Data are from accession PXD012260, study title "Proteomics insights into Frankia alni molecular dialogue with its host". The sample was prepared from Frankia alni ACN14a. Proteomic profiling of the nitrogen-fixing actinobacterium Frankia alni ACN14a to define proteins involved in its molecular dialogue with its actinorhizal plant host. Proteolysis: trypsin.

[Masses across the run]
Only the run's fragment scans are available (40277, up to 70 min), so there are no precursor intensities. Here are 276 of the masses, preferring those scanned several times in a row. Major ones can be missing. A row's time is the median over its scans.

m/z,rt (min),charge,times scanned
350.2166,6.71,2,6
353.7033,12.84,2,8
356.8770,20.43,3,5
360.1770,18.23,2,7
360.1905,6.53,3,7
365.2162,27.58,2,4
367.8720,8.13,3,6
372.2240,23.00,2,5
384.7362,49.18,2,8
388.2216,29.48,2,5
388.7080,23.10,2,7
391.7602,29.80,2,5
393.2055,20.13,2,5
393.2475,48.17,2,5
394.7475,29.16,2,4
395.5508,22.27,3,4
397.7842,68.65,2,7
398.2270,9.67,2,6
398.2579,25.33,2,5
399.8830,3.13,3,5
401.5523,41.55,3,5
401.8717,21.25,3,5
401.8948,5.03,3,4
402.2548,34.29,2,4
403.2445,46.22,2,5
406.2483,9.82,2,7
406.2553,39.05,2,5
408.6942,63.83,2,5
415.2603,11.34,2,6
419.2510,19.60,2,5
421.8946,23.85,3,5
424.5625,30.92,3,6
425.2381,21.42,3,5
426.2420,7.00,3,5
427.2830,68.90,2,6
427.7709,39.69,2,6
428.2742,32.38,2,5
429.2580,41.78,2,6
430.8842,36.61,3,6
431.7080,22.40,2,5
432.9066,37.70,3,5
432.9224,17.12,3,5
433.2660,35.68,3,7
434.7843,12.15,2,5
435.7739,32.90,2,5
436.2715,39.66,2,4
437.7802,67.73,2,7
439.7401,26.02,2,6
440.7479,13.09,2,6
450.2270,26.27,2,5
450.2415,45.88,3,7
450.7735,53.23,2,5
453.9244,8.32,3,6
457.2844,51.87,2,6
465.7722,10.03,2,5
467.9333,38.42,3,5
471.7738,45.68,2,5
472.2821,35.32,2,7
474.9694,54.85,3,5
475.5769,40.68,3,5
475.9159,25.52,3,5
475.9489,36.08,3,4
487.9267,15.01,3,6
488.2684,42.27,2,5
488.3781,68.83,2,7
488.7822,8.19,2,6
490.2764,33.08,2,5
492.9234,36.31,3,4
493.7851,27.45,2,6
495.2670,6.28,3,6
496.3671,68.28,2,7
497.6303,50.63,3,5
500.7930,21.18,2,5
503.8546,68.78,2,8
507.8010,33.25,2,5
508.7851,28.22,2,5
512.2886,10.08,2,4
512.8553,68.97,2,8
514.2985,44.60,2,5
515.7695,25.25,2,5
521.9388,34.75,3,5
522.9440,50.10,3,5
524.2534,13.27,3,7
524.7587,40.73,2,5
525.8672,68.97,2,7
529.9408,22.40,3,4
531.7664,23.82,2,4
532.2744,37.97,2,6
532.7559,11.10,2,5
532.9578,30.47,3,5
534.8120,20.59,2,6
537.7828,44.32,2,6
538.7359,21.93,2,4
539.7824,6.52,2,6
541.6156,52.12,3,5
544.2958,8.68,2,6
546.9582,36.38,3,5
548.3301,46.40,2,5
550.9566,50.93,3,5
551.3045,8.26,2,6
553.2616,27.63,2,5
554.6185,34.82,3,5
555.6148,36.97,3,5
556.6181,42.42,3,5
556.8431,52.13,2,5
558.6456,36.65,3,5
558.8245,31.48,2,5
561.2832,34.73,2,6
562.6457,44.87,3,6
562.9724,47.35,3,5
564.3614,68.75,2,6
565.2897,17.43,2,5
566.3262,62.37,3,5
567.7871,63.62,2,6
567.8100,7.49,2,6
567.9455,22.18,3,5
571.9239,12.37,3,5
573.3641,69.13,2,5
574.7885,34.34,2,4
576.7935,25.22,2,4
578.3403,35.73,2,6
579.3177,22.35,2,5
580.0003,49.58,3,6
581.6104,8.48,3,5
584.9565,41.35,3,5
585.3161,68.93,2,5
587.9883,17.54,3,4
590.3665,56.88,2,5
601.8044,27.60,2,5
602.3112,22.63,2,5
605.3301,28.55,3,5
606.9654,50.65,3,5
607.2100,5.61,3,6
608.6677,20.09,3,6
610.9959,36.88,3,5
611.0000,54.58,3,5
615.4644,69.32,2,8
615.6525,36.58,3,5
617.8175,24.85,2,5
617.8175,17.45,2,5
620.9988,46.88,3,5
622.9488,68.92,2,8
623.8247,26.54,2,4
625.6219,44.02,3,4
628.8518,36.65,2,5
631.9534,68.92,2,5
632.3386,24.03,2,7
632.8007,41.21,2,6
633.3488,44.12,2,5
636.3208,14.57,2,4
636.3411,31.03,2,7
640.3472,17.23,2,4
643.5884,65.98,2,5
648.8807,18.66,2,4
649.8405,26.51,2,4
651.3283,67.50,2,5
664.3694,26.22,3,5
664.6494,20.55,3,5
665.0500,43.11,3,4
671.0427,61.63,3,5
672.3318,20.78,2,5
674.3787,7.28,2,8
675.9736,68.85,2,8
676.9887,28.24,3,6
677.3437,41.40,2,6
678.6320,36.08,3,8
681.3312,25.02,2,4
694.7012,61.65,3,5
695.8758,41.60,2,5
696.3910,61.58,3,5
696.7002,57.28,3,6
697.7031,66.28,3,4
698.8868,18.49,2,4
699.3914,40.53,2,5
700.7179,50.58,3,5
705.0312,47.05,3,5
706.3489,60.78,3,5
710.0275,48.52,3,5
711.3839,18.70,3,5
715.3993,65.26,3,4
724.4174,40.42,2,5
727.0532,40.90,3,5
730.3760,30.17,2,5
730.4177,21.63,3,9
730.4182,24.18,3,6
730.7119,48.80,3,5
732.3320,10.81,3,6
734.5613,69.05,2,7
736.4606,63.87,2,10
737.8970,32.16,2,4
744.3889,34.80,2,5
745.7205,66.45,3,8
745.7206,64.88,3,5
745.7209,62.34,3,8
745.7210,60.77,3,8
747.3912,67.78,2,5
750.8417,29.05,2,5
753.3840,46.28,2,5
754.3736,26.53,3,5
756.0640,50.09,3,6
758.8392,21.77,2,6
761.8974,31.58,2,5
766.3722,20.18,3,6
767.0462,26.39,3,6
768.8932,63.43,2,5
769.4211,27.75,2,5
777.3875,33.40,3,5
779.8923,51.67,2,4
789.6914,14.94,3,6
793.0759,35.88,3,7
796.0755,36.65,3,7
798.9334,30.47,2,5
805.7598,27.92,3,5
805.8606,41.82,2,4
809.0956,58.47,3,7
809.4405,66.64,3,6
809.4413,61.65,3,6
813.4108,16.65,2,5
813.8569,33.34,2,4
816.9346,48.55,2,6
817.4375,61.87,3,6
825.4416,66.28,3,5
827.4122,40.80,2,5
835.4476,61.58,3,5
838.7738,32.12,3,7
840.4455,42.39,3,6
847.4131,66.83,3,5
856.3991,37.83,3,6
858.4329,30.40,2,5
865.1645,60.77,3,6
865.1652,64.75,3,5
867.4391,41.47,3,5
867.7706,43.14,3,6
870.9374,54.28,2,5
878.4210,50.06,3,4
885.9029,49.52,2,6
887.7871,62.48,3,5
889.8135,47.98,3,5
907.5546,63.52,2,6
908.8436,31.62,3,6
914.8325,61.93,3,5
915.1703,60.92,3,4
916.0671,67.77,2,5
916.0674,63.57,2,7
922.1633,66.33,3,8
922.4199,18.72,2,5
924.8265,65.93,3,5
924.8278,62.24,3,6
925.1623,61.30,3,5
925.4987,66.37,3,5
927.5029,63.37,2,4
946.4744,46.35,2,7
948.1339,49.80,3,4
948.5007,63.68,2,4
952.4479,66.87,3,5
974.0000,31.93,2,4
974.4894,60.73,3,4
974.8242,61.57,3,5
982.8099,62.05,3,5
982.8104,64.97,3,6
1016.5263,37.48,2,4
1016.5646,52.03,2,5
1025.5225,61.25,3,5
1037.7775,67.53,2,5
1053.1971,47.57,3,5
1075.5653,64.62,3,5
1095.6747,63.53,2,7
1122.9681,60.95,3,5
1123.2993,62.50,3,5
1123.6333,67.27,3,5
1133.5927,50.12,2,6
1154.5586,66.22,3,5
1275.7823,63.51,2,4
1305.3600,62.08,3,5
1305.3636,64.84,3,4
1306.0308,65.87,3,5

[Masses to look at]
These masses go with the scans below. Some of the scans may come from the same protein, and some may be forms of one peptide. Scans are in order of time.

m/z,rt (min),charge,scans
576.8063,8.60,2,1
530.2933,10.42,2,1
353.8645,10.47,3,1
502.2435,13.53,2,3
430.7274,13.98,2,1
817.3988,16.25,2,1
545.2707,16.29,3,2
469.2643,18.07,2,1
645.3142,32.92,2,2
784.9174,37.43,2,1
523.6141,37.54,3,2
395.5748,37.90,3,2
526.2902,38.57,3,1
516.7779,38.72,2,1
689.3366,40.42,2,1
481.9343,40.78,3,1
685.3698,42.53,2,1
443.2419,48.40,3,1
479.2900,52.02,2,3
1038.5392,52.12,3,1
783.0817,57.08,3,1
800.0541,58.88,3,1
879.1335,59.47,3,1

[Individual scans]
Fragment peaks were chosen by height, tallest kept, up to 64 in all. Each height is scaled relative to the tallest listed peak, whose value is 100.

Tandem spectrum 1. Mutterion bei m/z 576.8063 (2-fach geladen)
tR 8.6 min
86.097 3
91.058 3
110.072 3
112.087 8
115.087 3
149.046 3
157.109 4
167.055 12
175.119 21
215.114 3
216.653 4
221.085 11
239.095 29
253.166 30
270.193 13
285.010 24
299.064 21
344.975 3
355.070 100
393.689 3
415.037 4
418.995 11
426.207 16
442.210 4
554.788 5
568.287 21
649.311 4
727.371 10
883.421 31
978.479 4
Marked peaks:
175.12  y1+ +R
649.31  y7+
393.69  y8++ +H
883.42  y9+ +P
442.21  y9++
270.19  b2+ +LR
978.48  b10+
157.11  y1-H2O+
215.11  y2-NH3+
253.17  b2-NH3+
568.29  p-NH3++
86.10  L/I immonium
110.07  H immonium
112.09  R-NH3 immonium
Assignment: LRPHGGTAMGR 85%; or something unlisted 15%
From: VWFA domain-containing protein (FRAAL3897, Q0RIX5)

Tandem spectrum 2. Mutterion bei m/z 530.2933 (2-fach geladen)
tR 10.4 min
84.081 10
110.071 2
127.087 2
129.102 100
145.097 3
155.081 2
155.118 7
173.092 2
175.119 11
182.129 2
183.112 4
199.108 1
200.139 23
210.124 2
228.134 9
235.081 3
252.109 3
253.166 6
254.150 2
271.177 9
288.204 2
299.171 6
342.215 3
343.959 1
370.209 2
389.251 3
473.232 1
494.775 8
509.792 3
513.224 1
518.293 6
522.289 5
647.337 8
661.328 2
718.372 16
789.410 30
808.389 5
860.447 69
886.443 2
Marked peaks:
175.12  y1+ +R
288.20  y2+ +I
389.25  y3+ +T
518.29  y4+ +E
647.34  y5+ +E
718.37  y6+ +A
789.41  y7+ +A
860.45  y8+ +A
494.78  y9++ +K
200.14  b2+ +AK
271.18  b3+ +A
342.22  b4+ +A
182.13  b2-H2O+
183.11  b2-NH3+
253.17  b3-H2O+
254.15  b3-NH3+
84.08  K-NH3 immonium
Assignment: AKAAAEETIR 99%
From: NAD(P)-binding domain-containing protein (FRAAL4276, Q0RHV5)

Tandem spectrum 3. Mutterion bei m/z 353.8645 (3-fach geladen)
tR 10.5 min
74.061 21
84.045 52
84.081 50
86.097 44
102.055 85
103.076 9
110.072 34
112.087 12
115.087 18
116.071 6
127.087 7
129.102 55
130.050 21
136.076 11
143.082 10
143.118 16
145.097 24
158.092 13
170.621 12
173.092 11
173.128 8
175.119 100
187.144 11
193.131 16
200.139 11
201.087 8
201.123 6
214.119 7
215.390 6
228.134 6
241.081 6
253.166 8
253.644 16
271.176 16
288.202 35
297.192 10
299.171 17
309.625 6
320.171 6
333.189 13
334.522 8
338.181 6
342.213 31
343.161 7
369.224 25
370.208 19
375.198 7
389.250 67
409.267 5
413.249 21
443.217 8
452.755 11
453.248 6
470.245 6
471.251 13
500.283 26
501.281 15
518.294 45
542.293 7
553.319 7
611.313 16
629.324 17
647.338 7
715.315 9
Same neutral mass as scan 2, in a different charge state and at about the same time. The peaks in common include scan 2's b2+, b3+, b4+, y1+, y2+, y3+, y4+ and y5+.
Marked peaks:
175.12  y1+ +R
288.20  y2+ +I
389.25  y3+ +T
518.29  y4+ +E
647.34  y5+ +E
200.14  b2+ +AK
271.18  b3+ +A
342.21  b4+ +A
413.25  b5+ +A
542.29  b6+ +E
158.09  y1-NH3+
500.28  y4-H2O+
629.32  y5-H2O+
253.17  b3-H2O+
127.09  b3-H2O++
214.12  int AAA
343.16  int AAAE
74.06  T immonium
84.05  E-H2O immonium
84.08  K-NH3 immonium
86.10  L/I immonium
102.06  E immonium
112.09  R-NH3 immonium
Assignment: AKAAAEETIR 99%
From: NAD(P)-binding domain-containing protein (FRAAL4276, Q0RHV5)

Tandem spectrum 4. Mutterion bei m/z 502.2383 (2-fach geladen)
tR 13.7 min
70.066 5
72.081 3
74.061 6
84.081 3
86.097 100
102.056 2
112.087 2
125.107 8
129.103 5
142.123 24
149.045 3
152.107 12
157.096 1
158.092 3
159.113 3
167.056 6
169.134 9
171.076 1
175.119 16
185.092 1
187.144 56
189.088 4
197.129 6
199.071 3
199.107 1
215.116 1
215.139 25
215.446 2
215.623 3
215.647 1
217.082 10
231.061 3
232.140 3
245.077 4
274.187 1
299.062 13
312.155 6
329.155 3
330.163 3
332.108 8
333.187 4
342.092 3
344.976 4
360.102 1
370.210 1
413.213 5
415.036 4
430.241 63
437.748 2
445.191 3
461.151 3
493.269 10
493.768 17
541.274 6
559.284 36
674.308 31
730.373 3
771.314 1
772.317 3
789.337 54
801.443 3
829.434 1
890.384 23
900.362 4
Marked peaks:
175.12  y1+ +R
232.14  y2+ +G
333.19  y3+ +T
430.24  y4+ +P
215.62  y4++
559.28  y5+ +E
674.31  y6+ +D
789.34  y7+ +D
890.38  y8+ +T
215.14  b2+ +LT
330.16  b3+ +D
445.19  b4+ +D
158.09  y1-NH3+
215.12  y2-NH3+
413.21  y4-NH3+
541.27  y5-H2O+
772.32  y7-NH3+
197.13  b2-H2O+
312.16  b3-H2O+
187.14  a2+
189.09  int TD-CO
199.07  int TD-H2O
199.11  int PT
217.08  int TD
231.06  int DD
245.08  int DE
332.11  int TDD
342.09  int DDE-H2O
360.10  int DDE
461.15  int TDDE
70.07  P immonium
74.06  T immonium
86.10  L/I immonium
102.06  E immonium
112.09  R-NH3 immonium
Assignment: LTDDEPTGR 99%
From: NAD(P)-binding domain-containing protein (FRAAL4276, Q0RHV5)

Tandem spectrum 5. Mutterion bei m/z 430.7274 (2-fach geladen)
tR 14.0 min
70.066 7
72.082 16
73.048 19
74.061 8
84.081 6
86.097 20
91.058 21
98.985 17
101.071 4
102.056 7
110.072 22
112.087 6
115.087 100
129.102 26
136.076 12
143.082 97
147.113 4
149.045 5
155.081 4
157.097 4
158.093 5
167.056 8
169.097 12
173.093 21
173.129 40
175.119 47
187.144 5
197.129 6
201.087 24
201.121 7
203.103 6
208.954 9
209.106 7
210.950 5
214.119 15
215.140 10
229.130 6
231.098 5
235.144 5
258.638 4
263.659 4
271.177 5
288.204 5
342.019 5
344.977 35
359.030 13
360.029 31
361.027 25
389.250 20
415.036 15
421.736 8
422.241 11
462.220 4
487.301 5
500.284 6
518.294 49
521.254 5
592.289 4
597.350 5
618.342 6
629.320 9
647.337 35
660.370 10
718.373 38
Relative to scan 3, this peptide measures about 199.13 Da lighter. The peaks in common include that scan's y1+, y2+, y3+, y4+ and y5+. Shifted by that mass: scan 3's b4+ to 143.08 (b2+ here), b5+ to 214.12 (b3+ here).
Marked peaks:
175.12  y1+ +R
288.20  y2+ +I
389.25  y3+ +T
518.29  y4+ +E
647.34  y5+ +E
718.37  y6+ +A
143.08  b2+ +AA
214.12  b3+ +A
158.09  y1-NH3+
271.18  y2-NH3+
500.28  y4-H2O+
629.32  y5-H2O+
115.09  a2+
173.09  int AE-CO
187.14  int TI-CO
197.13  int TI-H2O
201.09  int AE
203.10  int ET-CO
215.14  int TI
231.10  int ET
74.06  T immonium
86.10  L/I immonium
102.06  E immonium
112.09  R-NH3 immonium
Assignment: AAAEETIR 99%
From: NAD(P)-binding domain-containing protein (FRAAL4276, Q0RHV5)

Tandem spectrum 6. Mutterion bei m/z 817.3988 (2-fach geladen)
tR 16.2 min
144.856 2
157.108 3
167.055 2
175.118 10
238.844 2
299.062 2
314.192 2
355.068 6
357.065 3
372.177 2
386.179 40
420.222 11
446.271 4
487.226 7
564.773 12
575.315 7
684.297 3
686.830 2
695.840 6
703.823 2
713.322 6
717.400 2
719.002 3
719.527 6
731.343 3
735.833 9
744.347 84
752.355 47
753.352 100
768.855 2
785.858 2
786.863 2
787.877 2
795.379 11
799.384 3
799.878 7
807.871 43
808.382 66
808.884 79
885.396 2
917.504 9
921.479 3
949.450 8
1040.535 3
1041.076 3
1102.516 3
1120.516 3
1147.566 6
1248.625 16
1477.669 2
Marked peaks:
921.48  y8+
1147.57  y10+ +PE
1248.63  y11+ +T
386.18  b3+ +RND
487.23  b4+ +T
713.32  b6+ +PE
885.40  b8+ +TA
564.77  b10++ +SR
686.83  b12++ +PF
744.35  b13++ +D
735.83  b13-NH3++
808.88  p-NH3++
Assignment: RNDTPETASRPFDK 99%
From: Beta-ketoacyl-ACP synthase II (fab, Q0RE11)

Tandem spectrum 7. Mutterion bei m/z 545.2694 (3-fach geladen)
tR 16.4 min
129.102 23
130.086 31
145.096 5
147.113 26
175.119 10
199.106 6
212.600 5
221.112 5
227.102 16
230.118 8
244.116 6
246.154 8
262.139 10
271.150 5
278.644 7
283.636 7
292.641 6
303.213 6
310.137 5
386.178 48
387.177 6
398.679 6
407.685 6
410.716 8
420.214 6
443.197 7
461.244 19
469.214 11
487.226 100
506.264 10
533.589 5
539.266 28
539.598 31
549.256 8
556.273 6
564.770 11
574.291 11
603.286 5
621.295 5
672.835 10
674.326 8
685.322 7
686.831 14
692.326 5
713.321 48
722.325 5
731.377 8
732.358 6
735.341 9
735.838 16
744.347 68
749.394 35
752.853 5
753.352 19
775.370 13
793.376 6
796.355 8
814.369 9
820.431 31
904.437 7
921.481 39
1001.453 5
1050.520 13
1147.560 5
The same neutral mass as scan 6, in a different charge state and at about the same time. Recurring here: that scan's b3+, b4+, b6+, b10++, b12++, b13++ and y8+.
Marked peaks:
147.11  y1+ +K
262.14  y2+ +D
506.26  y4+ +PF
749.39  y6+ +SR
820.43  y7+ +A
410.72  y7++
921.48  y8+ +T
461.24  y8++
1050.52  y9+ +E
574.29  y10++ +P
271.15  b2+ +RN
386.18  b3+ +D
487.23  b4+ +T
244.12  b4++
292.64  b5++ +P
713.32  b6+ +E
814.37  b7+ +T
407.69  b7++
564.77  b10++ +ASR
686.83  b12++ +PF
744.35  b13++ +D
129.10  y1-H2O+
130.09  y1-NH3+
731.38  y6-H2O+
469.21  b4-H2O+
283.64  b5-H2O++
796.36  b7-H2O+
398.68  b7-H2O++
735.34  b13-H2O++
735.84  b13-NH3++
685.32  a6+
539.27  p-H2O+++
539.60  p-NH3+++
199.11  int TP
227.10  int PE
Assignment: RNDTPETASRPFDK 99%
From: Beta-ketoacyl-ACP synthase II (fab, Q0RE11)

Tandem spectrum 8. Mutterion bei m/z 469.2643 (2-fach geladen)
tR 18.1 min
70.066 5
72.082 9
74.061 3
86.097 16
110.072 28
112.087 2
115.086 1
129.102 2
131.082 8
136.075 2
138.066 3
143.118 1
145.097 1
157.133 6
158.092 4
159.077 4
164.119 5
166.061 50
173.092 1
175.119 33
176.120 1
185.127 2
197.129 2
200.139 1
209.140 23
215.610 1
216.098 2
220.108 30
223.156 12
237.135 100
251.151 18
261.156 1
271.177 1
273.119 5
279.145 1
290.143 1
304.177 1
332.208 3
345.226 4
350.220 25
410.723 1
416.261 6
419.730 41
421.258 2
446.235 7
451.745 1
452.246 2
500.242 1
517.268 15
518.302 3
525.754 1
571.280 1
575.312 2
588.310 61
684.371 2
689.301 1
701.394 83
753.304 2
Marked peaks:
175.12  y1+ +R
290.14  y2+ +D
446.24  y4+ +GV
517.27  y5+ +A
588.31  y6+ +A
701.39  y7+ +L
419.73  y8++ +H
237.14  b2+ +VH
350.22  b3+ +L
421.26  b4+ +A
158.09  y1-NH3+
273.12  y2-NH3+
500.24  y5-NH3+
571.28  y6-NH3+
684.37  y7-NH3+
410.72  y8-H2O++
332.21  b3-H2O+
209.14  a2+
157.13  int LA-CO
185.13  int LA
223.16  int HL-CO
251.15  int HL
72.08  V immonium
86.10  L/I immonium
110.07  H immonium
112.09  R-NH3 immonium
Assignment: VHLAAGVDR 99%
From: NAD(P)-binding domain-containing protein (FRAAL4276, Q0RHV5)

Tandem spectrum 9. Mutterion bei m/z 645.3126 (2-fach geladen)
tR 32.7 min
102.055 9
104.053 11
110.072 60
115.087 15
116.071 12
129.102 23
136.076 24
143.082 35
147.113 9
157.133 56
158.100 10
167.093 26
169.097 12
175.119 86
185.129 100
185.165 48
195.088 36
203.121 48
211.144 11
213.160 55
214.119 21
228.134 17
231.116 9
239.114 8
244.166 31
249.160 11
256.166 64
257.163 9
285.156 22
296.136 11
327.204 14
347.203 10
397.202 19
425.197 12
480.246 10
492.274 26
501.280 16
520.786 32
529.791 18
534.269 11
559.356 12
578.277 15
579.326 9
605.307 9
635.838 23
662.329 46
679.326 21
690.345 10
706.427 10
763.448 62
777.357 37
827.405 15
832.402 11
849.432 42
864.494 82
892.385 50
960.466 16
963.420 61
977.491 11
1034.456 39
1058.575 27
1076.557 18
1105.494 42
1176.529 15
Marked peaks:
175.12  y1+ +R
534.27  y4+ +MLD
605.31  y5+ +A
662.33  y6+ +G
777.36  y7+ +D
892.39  y8+ +D
963.42  y9+ +A
1034.46  y10+ +A
1105.49  y11+ +A
1176.53  y12+ +A
185.13  b2+ +IA
256.17  b3+ +A
327.20  b4+ +A
157.13  a2+
214.12  int AAA
285.16  int AAAA
104.05  M immonium
Assignment: IAAAADDGAMLDR 99%
From: VWFA domain-containing protein (FRAAL3897, Q0RIX5)
Probably co-isolated: IVVQGITGSEGTK (2+), giving y1+ 147.11, b2+ 213.16, y6+ 578.28, y7+ 679.33, y9+ 849.43, y10+ 977.49, y11+ 1076.56

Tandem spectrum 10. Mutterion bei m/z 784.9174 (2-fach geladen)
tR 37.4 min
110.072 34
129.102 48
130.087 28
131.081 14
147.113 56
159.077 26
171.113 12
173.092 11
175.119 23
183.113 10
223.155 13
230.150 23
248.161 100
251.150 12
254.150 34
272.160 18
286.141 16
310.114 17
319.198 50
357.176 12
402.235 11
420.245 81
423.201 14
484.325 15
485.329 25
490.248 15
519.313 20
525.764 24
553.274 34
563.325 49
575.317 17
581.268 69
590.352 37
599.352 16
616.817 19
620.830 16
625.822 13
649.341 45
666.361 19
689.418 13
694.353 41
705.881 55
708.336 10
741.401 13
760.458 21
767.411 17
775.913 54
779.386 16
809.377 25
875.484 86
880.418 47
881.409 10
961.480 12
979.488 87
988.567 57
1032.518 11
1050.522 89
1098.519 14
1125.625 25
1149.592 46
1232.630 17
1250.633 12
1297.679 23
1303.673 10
Marked peaks:
147.11  y1+ +K
248.16  y2+ +T
319.20  y3+ +A
420.25  y4+ +T
519.31  y5+ +V
590.35  y6+ +A
689.42  y7+ +V
760.46  y8+ +A
875.48  y9+ +D
988.57  y10+ +I
1125.63  y11+ +H
620.83  y12++ +D
1297.68  y13+ +G
649.34  y13++
705.88  y14++ +L
741.40  y15++ +A
159.08  b2+ +SA
272.16  b3+ +L
581.27  b6+ +GDH
694.35  b7+ +I
809.38  b8+ +D
880.42  b9+ +A
979.49  b10+ +V
490.25  b10++
1050.52  b11+ +A
525.76  b11++
1149.59  b12+ +V
1250.63  b13+ +T
625.82  b13++
129.10  y1-H2O+
130.09  y1-NH3+
230.15  y2-H2O+
402.24  y4-H2O+
254.15  b3-H2O+
961.48  b10-H2O+
1032.52  b11-H2O+
1232.63  b13-H2O+
616.82  b13-H2O++
1303.67  b14-H2O+
131.08  a2+
553.27  a6+
666.36  a7+
775.91  p-H2O++
171.11  int LG
173.09  int TA
223.16  int HI-CO
251.15  int HI
286.14  int LGD
310.11  int GDH
357.18  int ALGD
423.20  int LGDH
110.07  H immonium
Assignment: SALGDHIDAVAVTATK 99%
From: Beta-ketoacyl-ACP synthase II (fab, Q0RE11)

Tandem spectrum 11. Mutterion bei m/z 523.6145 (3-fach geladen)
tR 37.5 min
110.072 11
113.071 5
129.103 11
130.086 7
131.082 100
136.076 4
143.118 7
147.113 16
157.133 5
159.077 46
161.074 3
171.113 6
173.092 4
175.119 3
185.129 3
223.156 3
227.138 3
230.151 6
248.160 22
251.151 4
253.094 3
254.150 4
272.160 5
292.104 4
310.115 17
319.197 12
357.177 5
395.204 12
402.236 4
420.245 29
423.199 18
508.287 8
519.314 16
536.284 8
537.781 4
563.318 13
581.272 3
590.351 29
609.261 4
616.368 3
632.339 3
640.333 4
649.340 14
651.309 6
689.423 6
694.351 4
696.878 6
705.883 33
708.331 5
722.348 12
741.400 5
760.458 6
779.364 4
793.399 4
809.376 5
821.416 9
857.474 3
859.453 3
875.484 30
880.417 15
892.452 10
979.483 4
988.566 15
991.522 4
Same neutral mass as scan 10, in a different charge state and at about the same time. Shared peaks include that scan's y6+, y7+, y8+, y9+, y10+, y13++, y14++ and y15++.
Marked peaks:
147.11  y1+ +K
248.16  y2+ +T
319.20  y3+ +A
420.25  y4+ +T
519.31  y5+ +V
590.35  y6+ +A
689.42  y7+ +V
760.46  y8+ +A
875.48  y9+ +D
988.57  y10+ +I
563.32  y11++ +H
649.34  y13++ +GD
705.88  y14++ +L
741.40  y15++ +A
159.08  b2+ +SA
272.16  b3+ +L
581.27  b6+ +GDH
694.35  b7+ +I
809.38  b8+ +D
880.42  b9+ +A
979.48  b10+ +V
129.10  y1-H2O+
130.09  y1-NH3+
230.15  y2-H2O+
402.24  y4-H2O+
857.47  y9-H2O+
640.33  y13-H2O++
696.88  y14-H2O++
254.15  b3-H2O+
131.08  a2+
143.12  int LG-CO
157.13  int AL-CO
171.11  int LG
173.09  int TA
185.13  int AL
223.16  int HI-CO
251.15  int HI
253.09  int DH
310.12  int GDH
357.18  int ALGD
423.20  int LGDH
110.07  H immonium
Assignment: SALGDHIDAVAVTATK 99%
From: Beta-ketoacyl-ACP synthase II (fab, Q0RE11)

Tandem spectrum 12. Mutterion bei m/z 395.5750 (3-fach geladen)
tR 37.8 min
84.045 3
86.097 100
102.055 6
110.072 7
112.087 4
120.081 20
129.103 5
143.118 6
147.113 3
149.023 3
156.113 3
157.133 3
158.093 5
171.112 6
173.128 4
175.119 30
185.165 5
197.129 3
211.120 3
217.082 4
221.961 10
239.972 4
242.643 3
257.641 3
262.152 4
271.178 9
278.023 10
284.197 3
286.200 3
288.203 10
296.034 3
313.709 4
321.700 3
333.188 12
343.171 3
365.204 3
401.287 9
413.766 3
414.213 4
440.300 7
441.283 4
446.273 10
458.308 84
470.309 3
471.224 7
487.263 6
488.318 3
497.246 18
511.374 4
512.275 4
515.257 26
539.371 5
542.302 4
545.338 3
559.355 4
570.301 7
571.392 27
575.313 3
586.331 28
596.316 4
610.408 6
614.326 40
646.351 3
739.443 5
Marked peaks:
175.12  y1+ +R
288.20  y2+ +I
401.29  y3+ +L
458.31  y4+ +G
571.39  y5+ +I
286.20  y5++
343.17  b3+ +ARD
414.21  b4+ +A
515.26  b5+ +T
614.33  b6+ +V
158.09  y1-NH3+
271.18  y2-NH3+
441.28  y4-NH3+
211.12  b2-NH3+
497.25  b5-H2O+
596.32  b6-H2O+
487.26  a5+
586.33  a6+
143.12  int IG-CO
171.11  int IG
284.20  int IGL
86.10  L/I immonium
112.09  R-NH3 immonium
Assignment: ARDATVIGLIR 99%
From: NAD(P)-binding domain-containing protein (FRAAL4276, Q0RHV5)
Probably co-isolated: LRGLVAELASR (3+), giving y2+ 262.15, y3+ 333.19, b4+ 440.30, y4+ 446.27, y5+ 575.31, y6+ 646.35, b7+ 739.44

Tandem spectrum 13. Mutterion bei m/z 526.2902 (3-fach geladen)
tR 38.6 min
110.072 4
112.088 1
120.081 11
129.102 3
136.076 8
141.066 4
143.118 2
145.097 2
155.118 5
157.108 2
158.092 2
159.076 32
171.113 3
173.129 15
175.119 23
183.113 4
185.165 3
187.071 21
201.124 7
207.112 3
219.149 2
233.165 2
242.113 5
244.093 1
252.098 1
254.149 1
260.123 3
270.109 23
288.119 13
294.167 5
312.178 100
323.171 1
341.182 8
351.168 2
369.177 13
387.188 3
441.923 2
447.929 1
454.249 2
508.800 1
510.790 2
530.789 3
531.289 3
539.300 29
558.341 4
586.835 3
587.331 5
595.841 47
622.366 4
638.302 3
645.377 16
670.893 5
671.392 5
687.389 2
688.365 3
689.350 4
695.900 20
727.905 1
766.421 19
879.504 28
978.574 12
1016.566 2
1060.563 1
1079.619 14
Marked peaks:
175.12  y1+ +R
312.18  y2+ +H
638.30  y5+ +NPD
454.25  y7++ +IR
510.79  y8++ +L
539.30  y9++ +G
595.84  y10++ +I
645.38  y11++ +V
695.90  y12++ +T
187.07  b2+ +DA
288.12  b3+ +T
387.19  b4+ +V
157.11  y1-H2O+
158.09  y1-NH3+
294.17  y2-H2O+
1060.56  y9-NH3+
530.79  y9-NH3++
586.84  y10-H2O++
587.33  y10-NH3++
687.39  y12-NH3++
270.11  b3-H2O+
369.18  b4-H2O+
159.08  a2+
260.12  a3+
143.12  int IG-CO
171.11  int IG
173.13  int TV-CO
183.11  int TV-H2O
201.12  int TV
110.07  H immonium
112.09  R-NH3 immonium
531.29  y9-NH3++ isotope
Assignment: DATVIGLIRNPDHR 99%
From: NAD(P)-binding domain-containing protein (FRAAL4276, Q0RHV5)

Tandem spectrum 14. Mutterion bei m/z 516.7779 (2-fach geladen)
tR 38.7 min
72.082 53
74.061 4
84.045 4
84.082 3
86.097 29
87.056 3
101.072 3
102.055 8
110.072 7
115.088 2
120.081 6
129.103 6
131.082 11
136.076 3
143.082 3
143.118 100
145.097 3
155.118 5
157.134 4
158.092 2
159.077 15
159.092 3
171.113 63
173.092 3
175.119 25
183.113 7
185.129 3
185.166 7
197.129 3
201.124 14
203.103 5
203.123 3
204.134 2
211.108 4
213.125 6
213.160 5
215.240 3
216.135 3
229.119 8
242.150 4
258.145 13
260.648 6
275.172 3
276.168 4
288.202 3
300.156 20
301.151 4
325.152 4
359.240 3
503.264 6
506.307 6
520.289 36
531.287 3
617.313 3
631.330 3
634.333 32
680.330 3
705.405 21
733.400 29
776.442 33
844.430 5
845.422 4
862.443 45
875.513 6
Marked peaks:
175.12  y1+ +R
276.17  y2+ +T
520.29  y4+ +PF
260.65  y4++
634.33  y5+ +N
733.40  y6+ +V
862.44  y7+ +E
171.11  b2+ +AV
300.16  b3+ +E
158.09  y1-NH3+
503.26  y4-NH3+
844.43  y7-H2O+
845.42  y7-NH3+
143.12  a2+
201.12  int VE-CO
211.11  int VE-H2O
229.12  int VE
72.08  V immonium
74.06  T immonium
84.05  E-H2O immonium
87.06  N immonium
102.06  E immonium
120.08  F immonium
Assignment: AVEVNPFTR 99%
From: VWFA domain-containing protein (FRAAL3897, Q0RIX5)
Probably co-isolated: SAVAAQFALR (2+), giving b2+ 159.08, b3+ 258.15, y2+ 288.20, y3+ 359.24, y4+ 506.31, y6+ 705.41, y7+ 776.44, y8+ 875.51

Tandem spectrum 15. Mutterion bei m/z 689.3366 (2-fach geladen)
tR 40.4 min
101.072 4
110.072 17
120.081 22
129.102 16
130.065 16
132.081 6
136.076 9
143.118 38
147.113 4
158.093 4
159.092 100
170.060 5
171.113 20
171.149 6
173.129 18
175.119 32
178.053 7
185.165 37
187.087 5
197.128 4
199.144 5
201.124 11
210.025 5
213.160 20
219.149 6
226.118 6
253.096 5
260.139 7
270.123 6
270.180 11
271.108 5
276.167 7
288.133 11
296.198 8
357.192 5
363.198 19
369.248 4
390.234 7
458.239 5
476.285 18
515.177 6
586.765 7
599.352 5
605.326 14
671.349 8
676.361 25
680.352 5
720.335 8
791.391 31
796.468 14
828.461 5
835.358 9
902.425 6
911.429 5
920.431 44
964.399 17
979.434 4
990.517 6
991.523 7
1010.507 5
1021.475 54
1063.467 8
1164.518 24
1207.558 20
Marked peaks:
175.12  y1+ +R
276.17  y2+ +T
363.20  y3+ +S
476.29  y4+ +L
605.33  y5+ +E
676.36  y6+ +A
791.39  y7+ +D
920.43  y8+ +E
1021.48  y9+ +T
1207.56  y10+ +W
171.11  b2+ +AV
357.19  b3+ +W
458.24  b4+ +T
158.09  y1-NH3+
902.43  y8-H2O+
143.12  a2+
173.13  int LS-CO
201.12  int LS
260.14  int WT-CO
270.12  int WT-H2O
288.13  int WT
159.09  W immonium
Assignment: AVWTEDAELSTR 99%
From: VWFA domain-containing protein (FRAAL3897, Q0RIX5)
Probably co-isolated: IVTVEDEEWTR (2+), giving b2+ 213.16, y5+ 720.34, y6+ 835.36, y7+ 964.40, y8+ 1063.47, y9+ 1164.52

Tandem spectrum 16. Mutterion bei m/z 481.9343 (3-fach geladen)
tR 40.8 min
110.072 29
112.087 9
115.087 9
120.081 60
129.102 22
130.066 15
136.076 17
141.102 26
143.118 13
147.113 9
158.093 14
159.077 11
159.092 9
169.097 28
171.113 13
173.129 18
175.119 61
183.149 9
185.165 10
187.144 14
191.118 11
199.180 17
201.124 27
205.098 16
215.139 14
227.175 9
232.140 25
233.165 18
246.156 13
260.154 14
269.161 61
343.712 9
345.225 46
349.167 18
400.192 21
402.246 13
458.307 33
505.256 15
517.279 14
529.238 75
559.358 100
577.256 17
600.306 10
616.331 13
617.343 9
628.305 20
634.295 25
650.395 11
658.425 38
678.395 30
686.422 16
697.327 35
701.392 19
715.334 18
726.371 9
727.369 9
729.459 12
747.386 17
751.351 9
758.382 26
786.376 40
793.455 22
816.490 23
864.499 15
Marked peaks:
175.12  y1+ +R
232.14  y2+ +G
345.23  y3+ +L
458.31  y4+ +L
559.36  y5+ +T
658.43  y6+ +V
729.46  y7+ +A
816.49  y8+ +S
400.19  b4+
529.24  b5+ +E
628.31  b6+ +V
715.33  b7+ +S
786.38  b8+ +A
158.09  y1-NH3+
697.33  b7-H2O+
349.17  b7-H2O++
600.31  a6+
758.38  a8+
143.12  int AV-CO
159.08  int SA
171.11  int AV
173.13  int VT-CO
187.14  int TL-CO
199.18  int LL-CO
201.12  int VT
215.14  int TL
227.18  int LL
112.09  R-NH3 immonium
Assignment: RAGDEVSAVTLLGR 99%
From: VWFA domain-containing protein (FRAAL3897, Q0RIX5)

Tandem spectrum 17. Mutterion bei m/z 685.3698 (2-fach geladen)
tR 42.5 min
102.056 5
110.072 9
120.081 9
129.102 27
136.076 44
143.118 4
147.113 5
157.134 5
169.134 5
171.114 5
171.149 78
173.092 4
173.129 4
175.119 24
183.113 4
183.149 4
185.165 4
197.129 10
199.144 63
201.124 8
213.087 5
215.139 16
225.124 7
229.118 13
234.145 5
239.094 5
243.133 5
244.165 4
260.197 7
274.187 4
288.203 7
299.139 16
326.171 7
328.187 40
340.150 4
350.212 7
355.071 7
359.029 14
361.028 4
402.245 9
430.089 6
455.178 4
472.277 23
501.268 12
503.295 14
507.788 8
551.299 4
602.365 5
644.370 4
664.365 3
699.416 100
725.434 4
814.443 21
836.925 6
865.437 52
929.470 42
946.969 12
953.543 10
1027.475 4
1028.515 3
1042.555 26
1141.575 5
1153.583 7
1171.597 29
Marked peaks:
175.12  y1+ +R
274.19  y2+ +V
402.25  y4+ +GA
503.30  y5+ +T
602.37  y6+ +V
699.42  y7+ +P
350.21  y7++
814.44  y8+ +D
929.47  y9+ +D
1042.56  y10+ +I
1171.60  y11+ +E
199.14  b2+ +VV
328.19  b3+ +E
1153.58  y11-H2O+
171.15  a2+
143.12  int AV-CO
169.13  int PV-CO
171.11  int AV
173.13  int VT-CO
183.11  int VT-H2O
197.13  int PV
201.12  int VT
213.09  int DP
215.14  int EI-CO
225.12  int EI-H2O
229.12  int VE
243.13  int EI
102.06  E immonium
Assignment: VVEIDDPVTGAVR 99%
From: VWFA domain-containing protein (FRAAL3897, Q0RIX5)

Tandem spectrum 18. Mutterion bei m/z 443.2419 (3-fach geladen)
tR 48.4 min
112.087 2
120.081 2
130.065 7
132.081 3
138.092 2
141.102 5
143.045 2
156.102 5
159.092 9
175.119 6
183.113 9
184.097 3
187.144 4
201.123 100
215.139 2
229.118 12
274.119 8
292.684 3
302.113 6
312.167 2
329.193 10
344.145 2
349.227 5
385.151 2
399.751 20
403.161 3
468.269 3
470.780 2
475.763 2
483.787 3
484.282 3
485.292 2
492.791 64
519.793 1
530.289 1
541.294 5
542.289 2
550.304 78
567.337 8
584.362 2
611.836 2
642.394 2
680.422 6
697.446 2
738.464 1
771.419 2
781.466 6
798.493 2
Marked peaks:
175.12  y1+ +R
329.19  y3+ +PG
485.29  y4+ +R
584.36  y5+ +V
292.68  y5++
697.45  y6+ +I
349.23  y6++
798.49  y7+ +T
399.75  y7++
492.79  y8++ +W
550.30  y9++ +D
229.12  b2+ +DL
344.15  b3+ +D
312.17  y3-NH3+
468.27  y4-NH3+
567.34  y5-NH3+
680.42  y6-NH3+
781.47  y7-NH3+
483.79  y8-H2O++
484.28  y8-NH3++
541.29  y9-H2O++
201.12  a2+
187.14  int TI-CO
215.14  int TI
274.12  int DW-CO
302.11  int DW
385.15  int DWT-H2O
403.16  int DWT
112.09  R-NH3 immonium
159.09  W immonium
Assignment: DLDWTIVRPGR 99%
From: NAD(P)-binding domain-containing protein (FRAAL4276, Q0RHV5)

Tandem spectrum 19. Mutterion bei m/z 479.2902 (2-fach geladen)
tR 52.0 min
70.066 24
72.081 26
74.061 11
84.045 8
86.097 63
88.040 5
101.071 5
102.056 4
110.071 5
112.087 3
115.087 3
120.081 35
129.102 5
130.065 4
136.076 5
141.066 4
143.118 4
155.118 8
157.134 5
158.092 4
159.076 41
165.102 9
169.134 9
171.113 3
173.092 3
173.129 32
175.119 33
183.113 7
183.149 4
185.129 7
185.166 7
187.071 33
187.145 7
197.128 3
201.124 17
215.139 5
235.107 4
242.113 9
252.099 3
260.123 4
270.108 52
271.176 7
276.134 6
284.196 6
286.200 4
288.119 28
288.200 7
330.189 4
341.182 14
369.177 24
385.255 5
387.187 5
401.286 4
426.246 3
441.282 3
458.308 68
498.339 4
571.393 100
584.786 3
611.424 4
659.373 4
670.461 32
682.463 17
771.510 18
Relative to scan 12, the neutral mass is about 227.14 Da lighter. Shared peaks include that scan's y1+, y2+, y3+, y4+, y5+ and y5++. Shifted by that mass: scan 12's b4+ to 187.07 (b2+ here), b5+ to 288.12 (b3+ here), b6+ to 387.19 (b4+ here).
Marked peaks:
175.12  y1+ +R
288.20  y2+ +I
401.29  y3+ +L
458.31  y4+ +G
571.39  y5+ +I
286.20  y5++
670.46  y6+ +V
771.51  y7+ +T
187.07  b2+ +DA
288.12  b3+ +T
387.19  b4+ +V
158.09  y1-NH3+
271.18  y2-NH3+
441.28  y4-NH3+
270.11  b3-H2O+
369.18  b4-H2O+
88.04  a1+
159.08  a2+
260.12  a3+
143.12  int IG-CO
171.11  int IG
173.09  int AT
173.13  int TV-CO
183.11  int TV-H2O
201.12  int TV
284.20  int IGL
72.08  V immonium
74.06  T immonium
86.10  L/I immonium
112.09  R-NH3 immonium
Assignment: DATVIGLIR 99%
From: NAD(P)-binding domain-containing protein (FRAAL4276, Q0RHV5)

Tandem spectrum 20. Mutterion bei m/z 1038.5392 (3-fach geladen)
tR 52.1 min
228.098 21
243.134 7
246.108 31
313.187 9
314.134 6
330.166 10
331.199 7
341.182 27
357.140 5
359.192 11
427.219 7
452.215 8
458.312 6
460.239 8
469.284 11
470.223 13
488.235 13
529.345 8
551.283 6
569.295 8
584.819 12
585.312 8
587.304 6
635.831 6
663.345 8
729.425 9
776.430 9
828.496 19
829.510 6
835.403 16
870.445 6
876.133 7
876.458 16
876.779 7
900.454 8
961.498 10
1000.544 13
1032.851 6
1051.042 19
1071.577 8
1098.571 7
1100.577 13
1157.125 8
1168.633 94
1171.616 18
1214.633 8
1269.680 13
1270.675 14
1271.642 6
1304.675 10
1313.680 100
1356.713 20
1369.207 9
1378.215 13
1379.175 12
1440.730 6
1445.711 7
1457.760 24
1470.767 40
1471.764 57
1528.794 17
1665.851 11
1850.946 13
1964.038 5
Marked peaks:
458.31  y4+
529.35  y5+ +A
729.43  y7+ +AE
828.50  y8+ +V
1000.54  y10+ +GD
1071.58  y11+ +A
1168.63  y12+ +P
584.82  y12++
1269.68  y13+ +T
1356.71  y14+ +S
1457.76  y15+ +T
1528.79  y16+ +A
1665.85  y17+ +H
1850.95  y19+ +NA
1964.04  y20+ +I
1051.04  y21++ +H
1100.58  y22++ +V
1157.13  y23++ +I
1214.63  y24++ +D
1313.68  y26++ +PT
1378.22  y27++ +E
246.11  b3+ +SAS
359.19  b4+ +L
488.24  b5+ +E
1440.73  y15-NH3+
1304.68  y26-H2O++
1369.21  y27-H2O++
228.10  b3-H2O+
341.18  b4-H2O+
470.22  b5-H2O+
870.45  b17-H2O++
331.20  a4+
460.24  a5+
1032.85  p-NH3+++
243.13  int LE
314.13  int PTD
330.17  int SLE
427.22  int SLEP
663.35  int PTDIVH
1270.68  y13+ isotope
Assignment: SASLEPTDIVHINAHATSTPAGDVAEAVALR 90%
From: Beta-ketoacyl-ACP synthase II (fab, Q0RE11)

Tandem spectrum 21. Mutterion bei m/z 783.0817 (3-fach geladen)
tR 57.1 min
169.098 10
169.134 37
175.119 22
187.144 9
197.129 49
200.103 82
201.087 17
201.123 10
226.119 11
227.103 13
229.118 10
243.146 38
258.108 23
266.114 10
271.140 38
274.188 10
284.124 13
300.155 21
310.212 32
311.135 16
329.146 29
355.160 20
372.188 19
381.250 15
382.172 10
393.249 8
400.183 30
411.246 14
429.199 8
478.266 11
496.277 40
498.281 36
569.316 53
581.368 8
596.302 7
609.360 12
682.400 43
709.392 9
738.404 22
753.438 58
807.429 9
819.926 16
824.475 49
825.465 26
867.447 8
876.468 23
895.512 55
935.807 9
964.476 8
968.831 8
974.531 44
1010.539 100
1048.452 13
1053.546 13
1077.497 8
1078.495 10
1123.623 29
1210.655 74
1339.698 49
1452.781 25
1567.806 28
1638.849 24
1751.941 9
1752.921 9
Marked peaks:
175.12  y1+ +R
274.19  y2+ +V
411.25  y3+ +H
498.28  y4+ +S
569.32  y5+ +A
682.40  y6+ +L
753.44  y7+ +A
824.48  y8+ +A
895.51  y9+ +A
1010.54  y10+ +D
1123.62  y11+ +I
1210.66  y12+ +S
1339.70  y13+ +E
1452.78  y14+ +L
1567.81  y15+ +D
1638.85  y16+ +A
819.93  y16++
1751.94  y17+ +L
876.47  y17++
974.53  y19++ +PV
200.10  b3+ +AAG
271.14  b4+ +A
400.18  b5+ +E
596.30  b7+ +PV
709.39  b8+ +L
382.17  b5-H2O+
243.15  a4+
372.19  a5+
169.13  int PV-CO
197.13  int PV
201.09  int AE
201.12  int SI
227.10  int EP
229.12  int DL
258.11  int GAE
300.16  int LAD
310.21  int PVL
329.15  int AGAE
355.16  int GAEP
381.25  int PVLA
429.20  int ADLE
496.28  int PVLAD
609.36  int PVLADL
Assignment: AAGAEPVLADLESIDAAALASHVR 99%
From: NAD(P)-binding domain-containing protein (FRAAL4276, Q0RHV5)

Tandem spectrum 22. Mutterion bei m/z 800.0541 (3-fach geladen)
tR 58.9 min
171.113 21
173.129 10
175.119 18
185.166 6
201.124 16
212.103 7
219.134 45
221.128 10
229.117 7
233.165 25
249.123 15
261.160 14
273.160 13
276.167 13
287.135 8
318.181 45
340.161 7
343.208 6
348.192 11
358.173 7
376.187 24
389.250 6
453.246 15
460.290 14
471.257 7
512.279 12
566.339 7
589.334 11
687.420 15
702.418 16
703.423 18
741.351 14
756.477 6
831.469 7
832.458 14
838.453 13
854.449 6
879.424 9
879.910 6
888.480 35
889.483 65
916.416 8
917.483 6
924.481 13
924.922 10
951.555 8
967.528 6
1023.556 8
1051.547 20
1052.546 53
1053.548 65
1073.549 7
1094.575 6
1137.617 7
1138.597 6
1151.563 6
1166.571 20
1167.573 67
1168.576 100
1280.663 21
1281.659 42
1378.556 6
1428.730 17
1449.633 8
Marked peaks:
219.13  y2+ +TV
171.11  b2+ +IG
471.26  b6+
924.92  b19++
201.12  y2-H2O+
348.19  y3-H2O+
453.25  b6-H2O+
566.34  b7-H2O+
854.45  b10-H2O+
916.42  b19-NH3++
Assignment: IGTGAALSNSFGFGGHDVC[Carbamidomethyl]LAFTV 60%; or something unlisted 40%
From: Beta-ketoacyl-ACP synthase II (fab, Q0RE11), if the peptide is right
Probably co-isolated: GIFLDYGELEALTR (2+), giving y1+ 175.12, y2+ 276.17, b3+ 318.18, y3+ 389.25, y4+ 460.29, y5+ 589.33, y6+ 702.42, y8+ 888.48, y9+ 1051.55, y10+ 1166.57

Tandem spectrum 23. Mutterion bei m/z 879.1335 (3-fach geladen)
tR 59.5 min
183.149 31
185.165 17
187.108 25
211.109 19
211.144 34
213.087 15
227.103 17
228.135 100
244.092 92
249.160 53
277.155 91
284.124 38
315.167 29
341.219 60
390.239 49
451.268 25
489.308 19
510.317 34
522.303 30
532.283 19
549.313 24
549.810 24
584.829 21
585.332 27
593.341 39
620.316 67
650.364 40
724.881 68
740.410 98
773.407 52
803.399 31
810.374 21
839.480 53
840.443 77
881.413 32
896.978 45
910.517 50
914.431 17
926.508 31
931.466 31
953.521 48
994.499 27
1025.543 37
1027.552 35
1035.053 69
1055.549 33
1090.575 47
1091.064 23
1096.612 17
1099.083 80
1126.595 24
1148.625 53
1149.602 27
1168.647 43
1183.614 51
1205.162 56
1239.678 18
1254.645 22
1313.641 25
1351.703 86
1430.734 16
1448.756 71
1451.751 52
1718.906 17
Marked peaks:
451.27  y3+ +YLR
522.30  y4+ +A
593.34  y5+ +A
740.41  y6+ +F
839.48  y7+ +V
910.52  y8+ +A
1025.54  y9+ +D
1126.60  y10+ +T
1183.61  y11+ +G
1254.65  y12+ +A
1351.70  y13+ +P
1448.76  y14+ +P
724.88  y14++
773.41  y15++ +P
277.16  b2+ +YL
390.24  b3+ +L
489.31  b4+ +V
1090.58  b11+
1430.73  y14-H2O+
249.16  a2+
Assignment: YLLVSSVGVDGPPPAGTDAVFAAYLR 99%
From: NAD(P)-binding domain-containing protein (FRAAL4276, Q0RHV5)

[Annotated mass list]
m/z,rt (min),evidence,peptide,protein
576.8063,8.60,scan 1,LRPHGGTAMGR,VWFA domain-containing protein (Q0RIX5)
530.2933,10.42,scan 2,AKAAAEETIR,NAD(P)-binding domain-containing protein (Q0RHV5)
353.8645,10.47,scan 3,AKAAAEETIR,NAD(P)-binding domain-containing protein (Q0RHV5)
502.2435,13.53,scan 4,LTDDEPTGR,NAD(P)-binding domain-containing protein (Q0RHV5)
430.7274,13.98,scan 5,AAAEETIR,NAD(P)-binding domain-containing protein (Q0RHV5)
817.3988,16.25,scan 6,RNDTPETASRPFDK,fab
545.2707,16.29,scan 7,RNDTPETASRPFDK,fab
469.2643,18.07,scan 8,VHLAAGVDR,NAD(P)-binding domain-containing protein (Q0RHV5)
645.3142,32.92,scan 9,IAAAADDGAMLDR,VWFA domain-containing protein (Q0RIX5)
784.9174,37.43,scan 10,SALGDHIDAVAVTATK,fab
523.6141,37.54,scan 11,SALGDHIDAVAVTATK,fab
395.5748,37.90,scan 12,ARDATVIGLIR,NAD(P)-binding domain-containing protein (Q0RHV5)
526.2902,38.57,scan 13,DATVIGLIRNPDHR,NAD(P)-binding domain-containing protein (Q0RHV5)
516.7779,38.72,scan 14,AVEVNPFTR,VWFA domain-containing protein (Q0RIX5)
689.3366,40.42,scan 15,AVWTEDAELSTR,VWFA domain-containing protein (Q0RIX5)
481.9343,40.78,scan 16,RAGDEVSAVTLLGR,VWFA domain-containing protein (Q0RIX5)
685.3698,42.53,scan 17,VVEIDDPVTGAVR,VWFA domain-containing protein (Q0RIX5)
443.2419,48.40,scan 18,DLDWTIVRPGR,NAD(P)-binding domain-containing protein (Q0RHV5)
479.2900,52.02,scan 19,DATVIGLIR,NAD(P)-binding domain-containing protein (Q0RHV5)
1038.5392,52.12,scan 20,SASLEPTDIVHINAHATSTPAGDVAEAVALR,fab
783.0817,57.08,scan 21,AAGAEPVLADLESIDAAALASHVR,NAD(P)-binding domain-containing protein (Q0RHV5)
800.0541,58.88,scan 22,IGTGAALSNSFGFGGHDVC[Carbamidomethyl]LAFTV (uncertain),"fab, if the peptide is right"
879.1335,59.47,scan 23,YLLVSSVGVDGPPPAGTDAVFAAYLR,NAD(P)-binding domain-containing protein (Q0RHV5)

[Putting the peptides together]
- Scans 1, 9, 14, 15, 16 and 17: 6 peptides of VWFA domain-containing protein (FRAAL3897, Q0RIX5). These scans cover residues 138-148, 277-285, 335-346, 372-385, 389-401 and 405-417 of its 442 residues.
- Scans 2, 3, 4, 5, 8, 12, 13, 18, 19, 21 and 23: 10 peptides of NAD(P)-binding domain-containing protein (FRAAL4276, Q0RHV5). These scans cover residues 22-37, 42-65, 108-143 and 146-174 of its 219 residues.
- Scans 6, 7, 10, 11 and 20: 3 peptides of Beta-ketoacyl-ACP synthase II (fab, Q0RE11). These scans cover residues 209-222 and 287-333 of its 408 residues. Scan 22 may belong here too.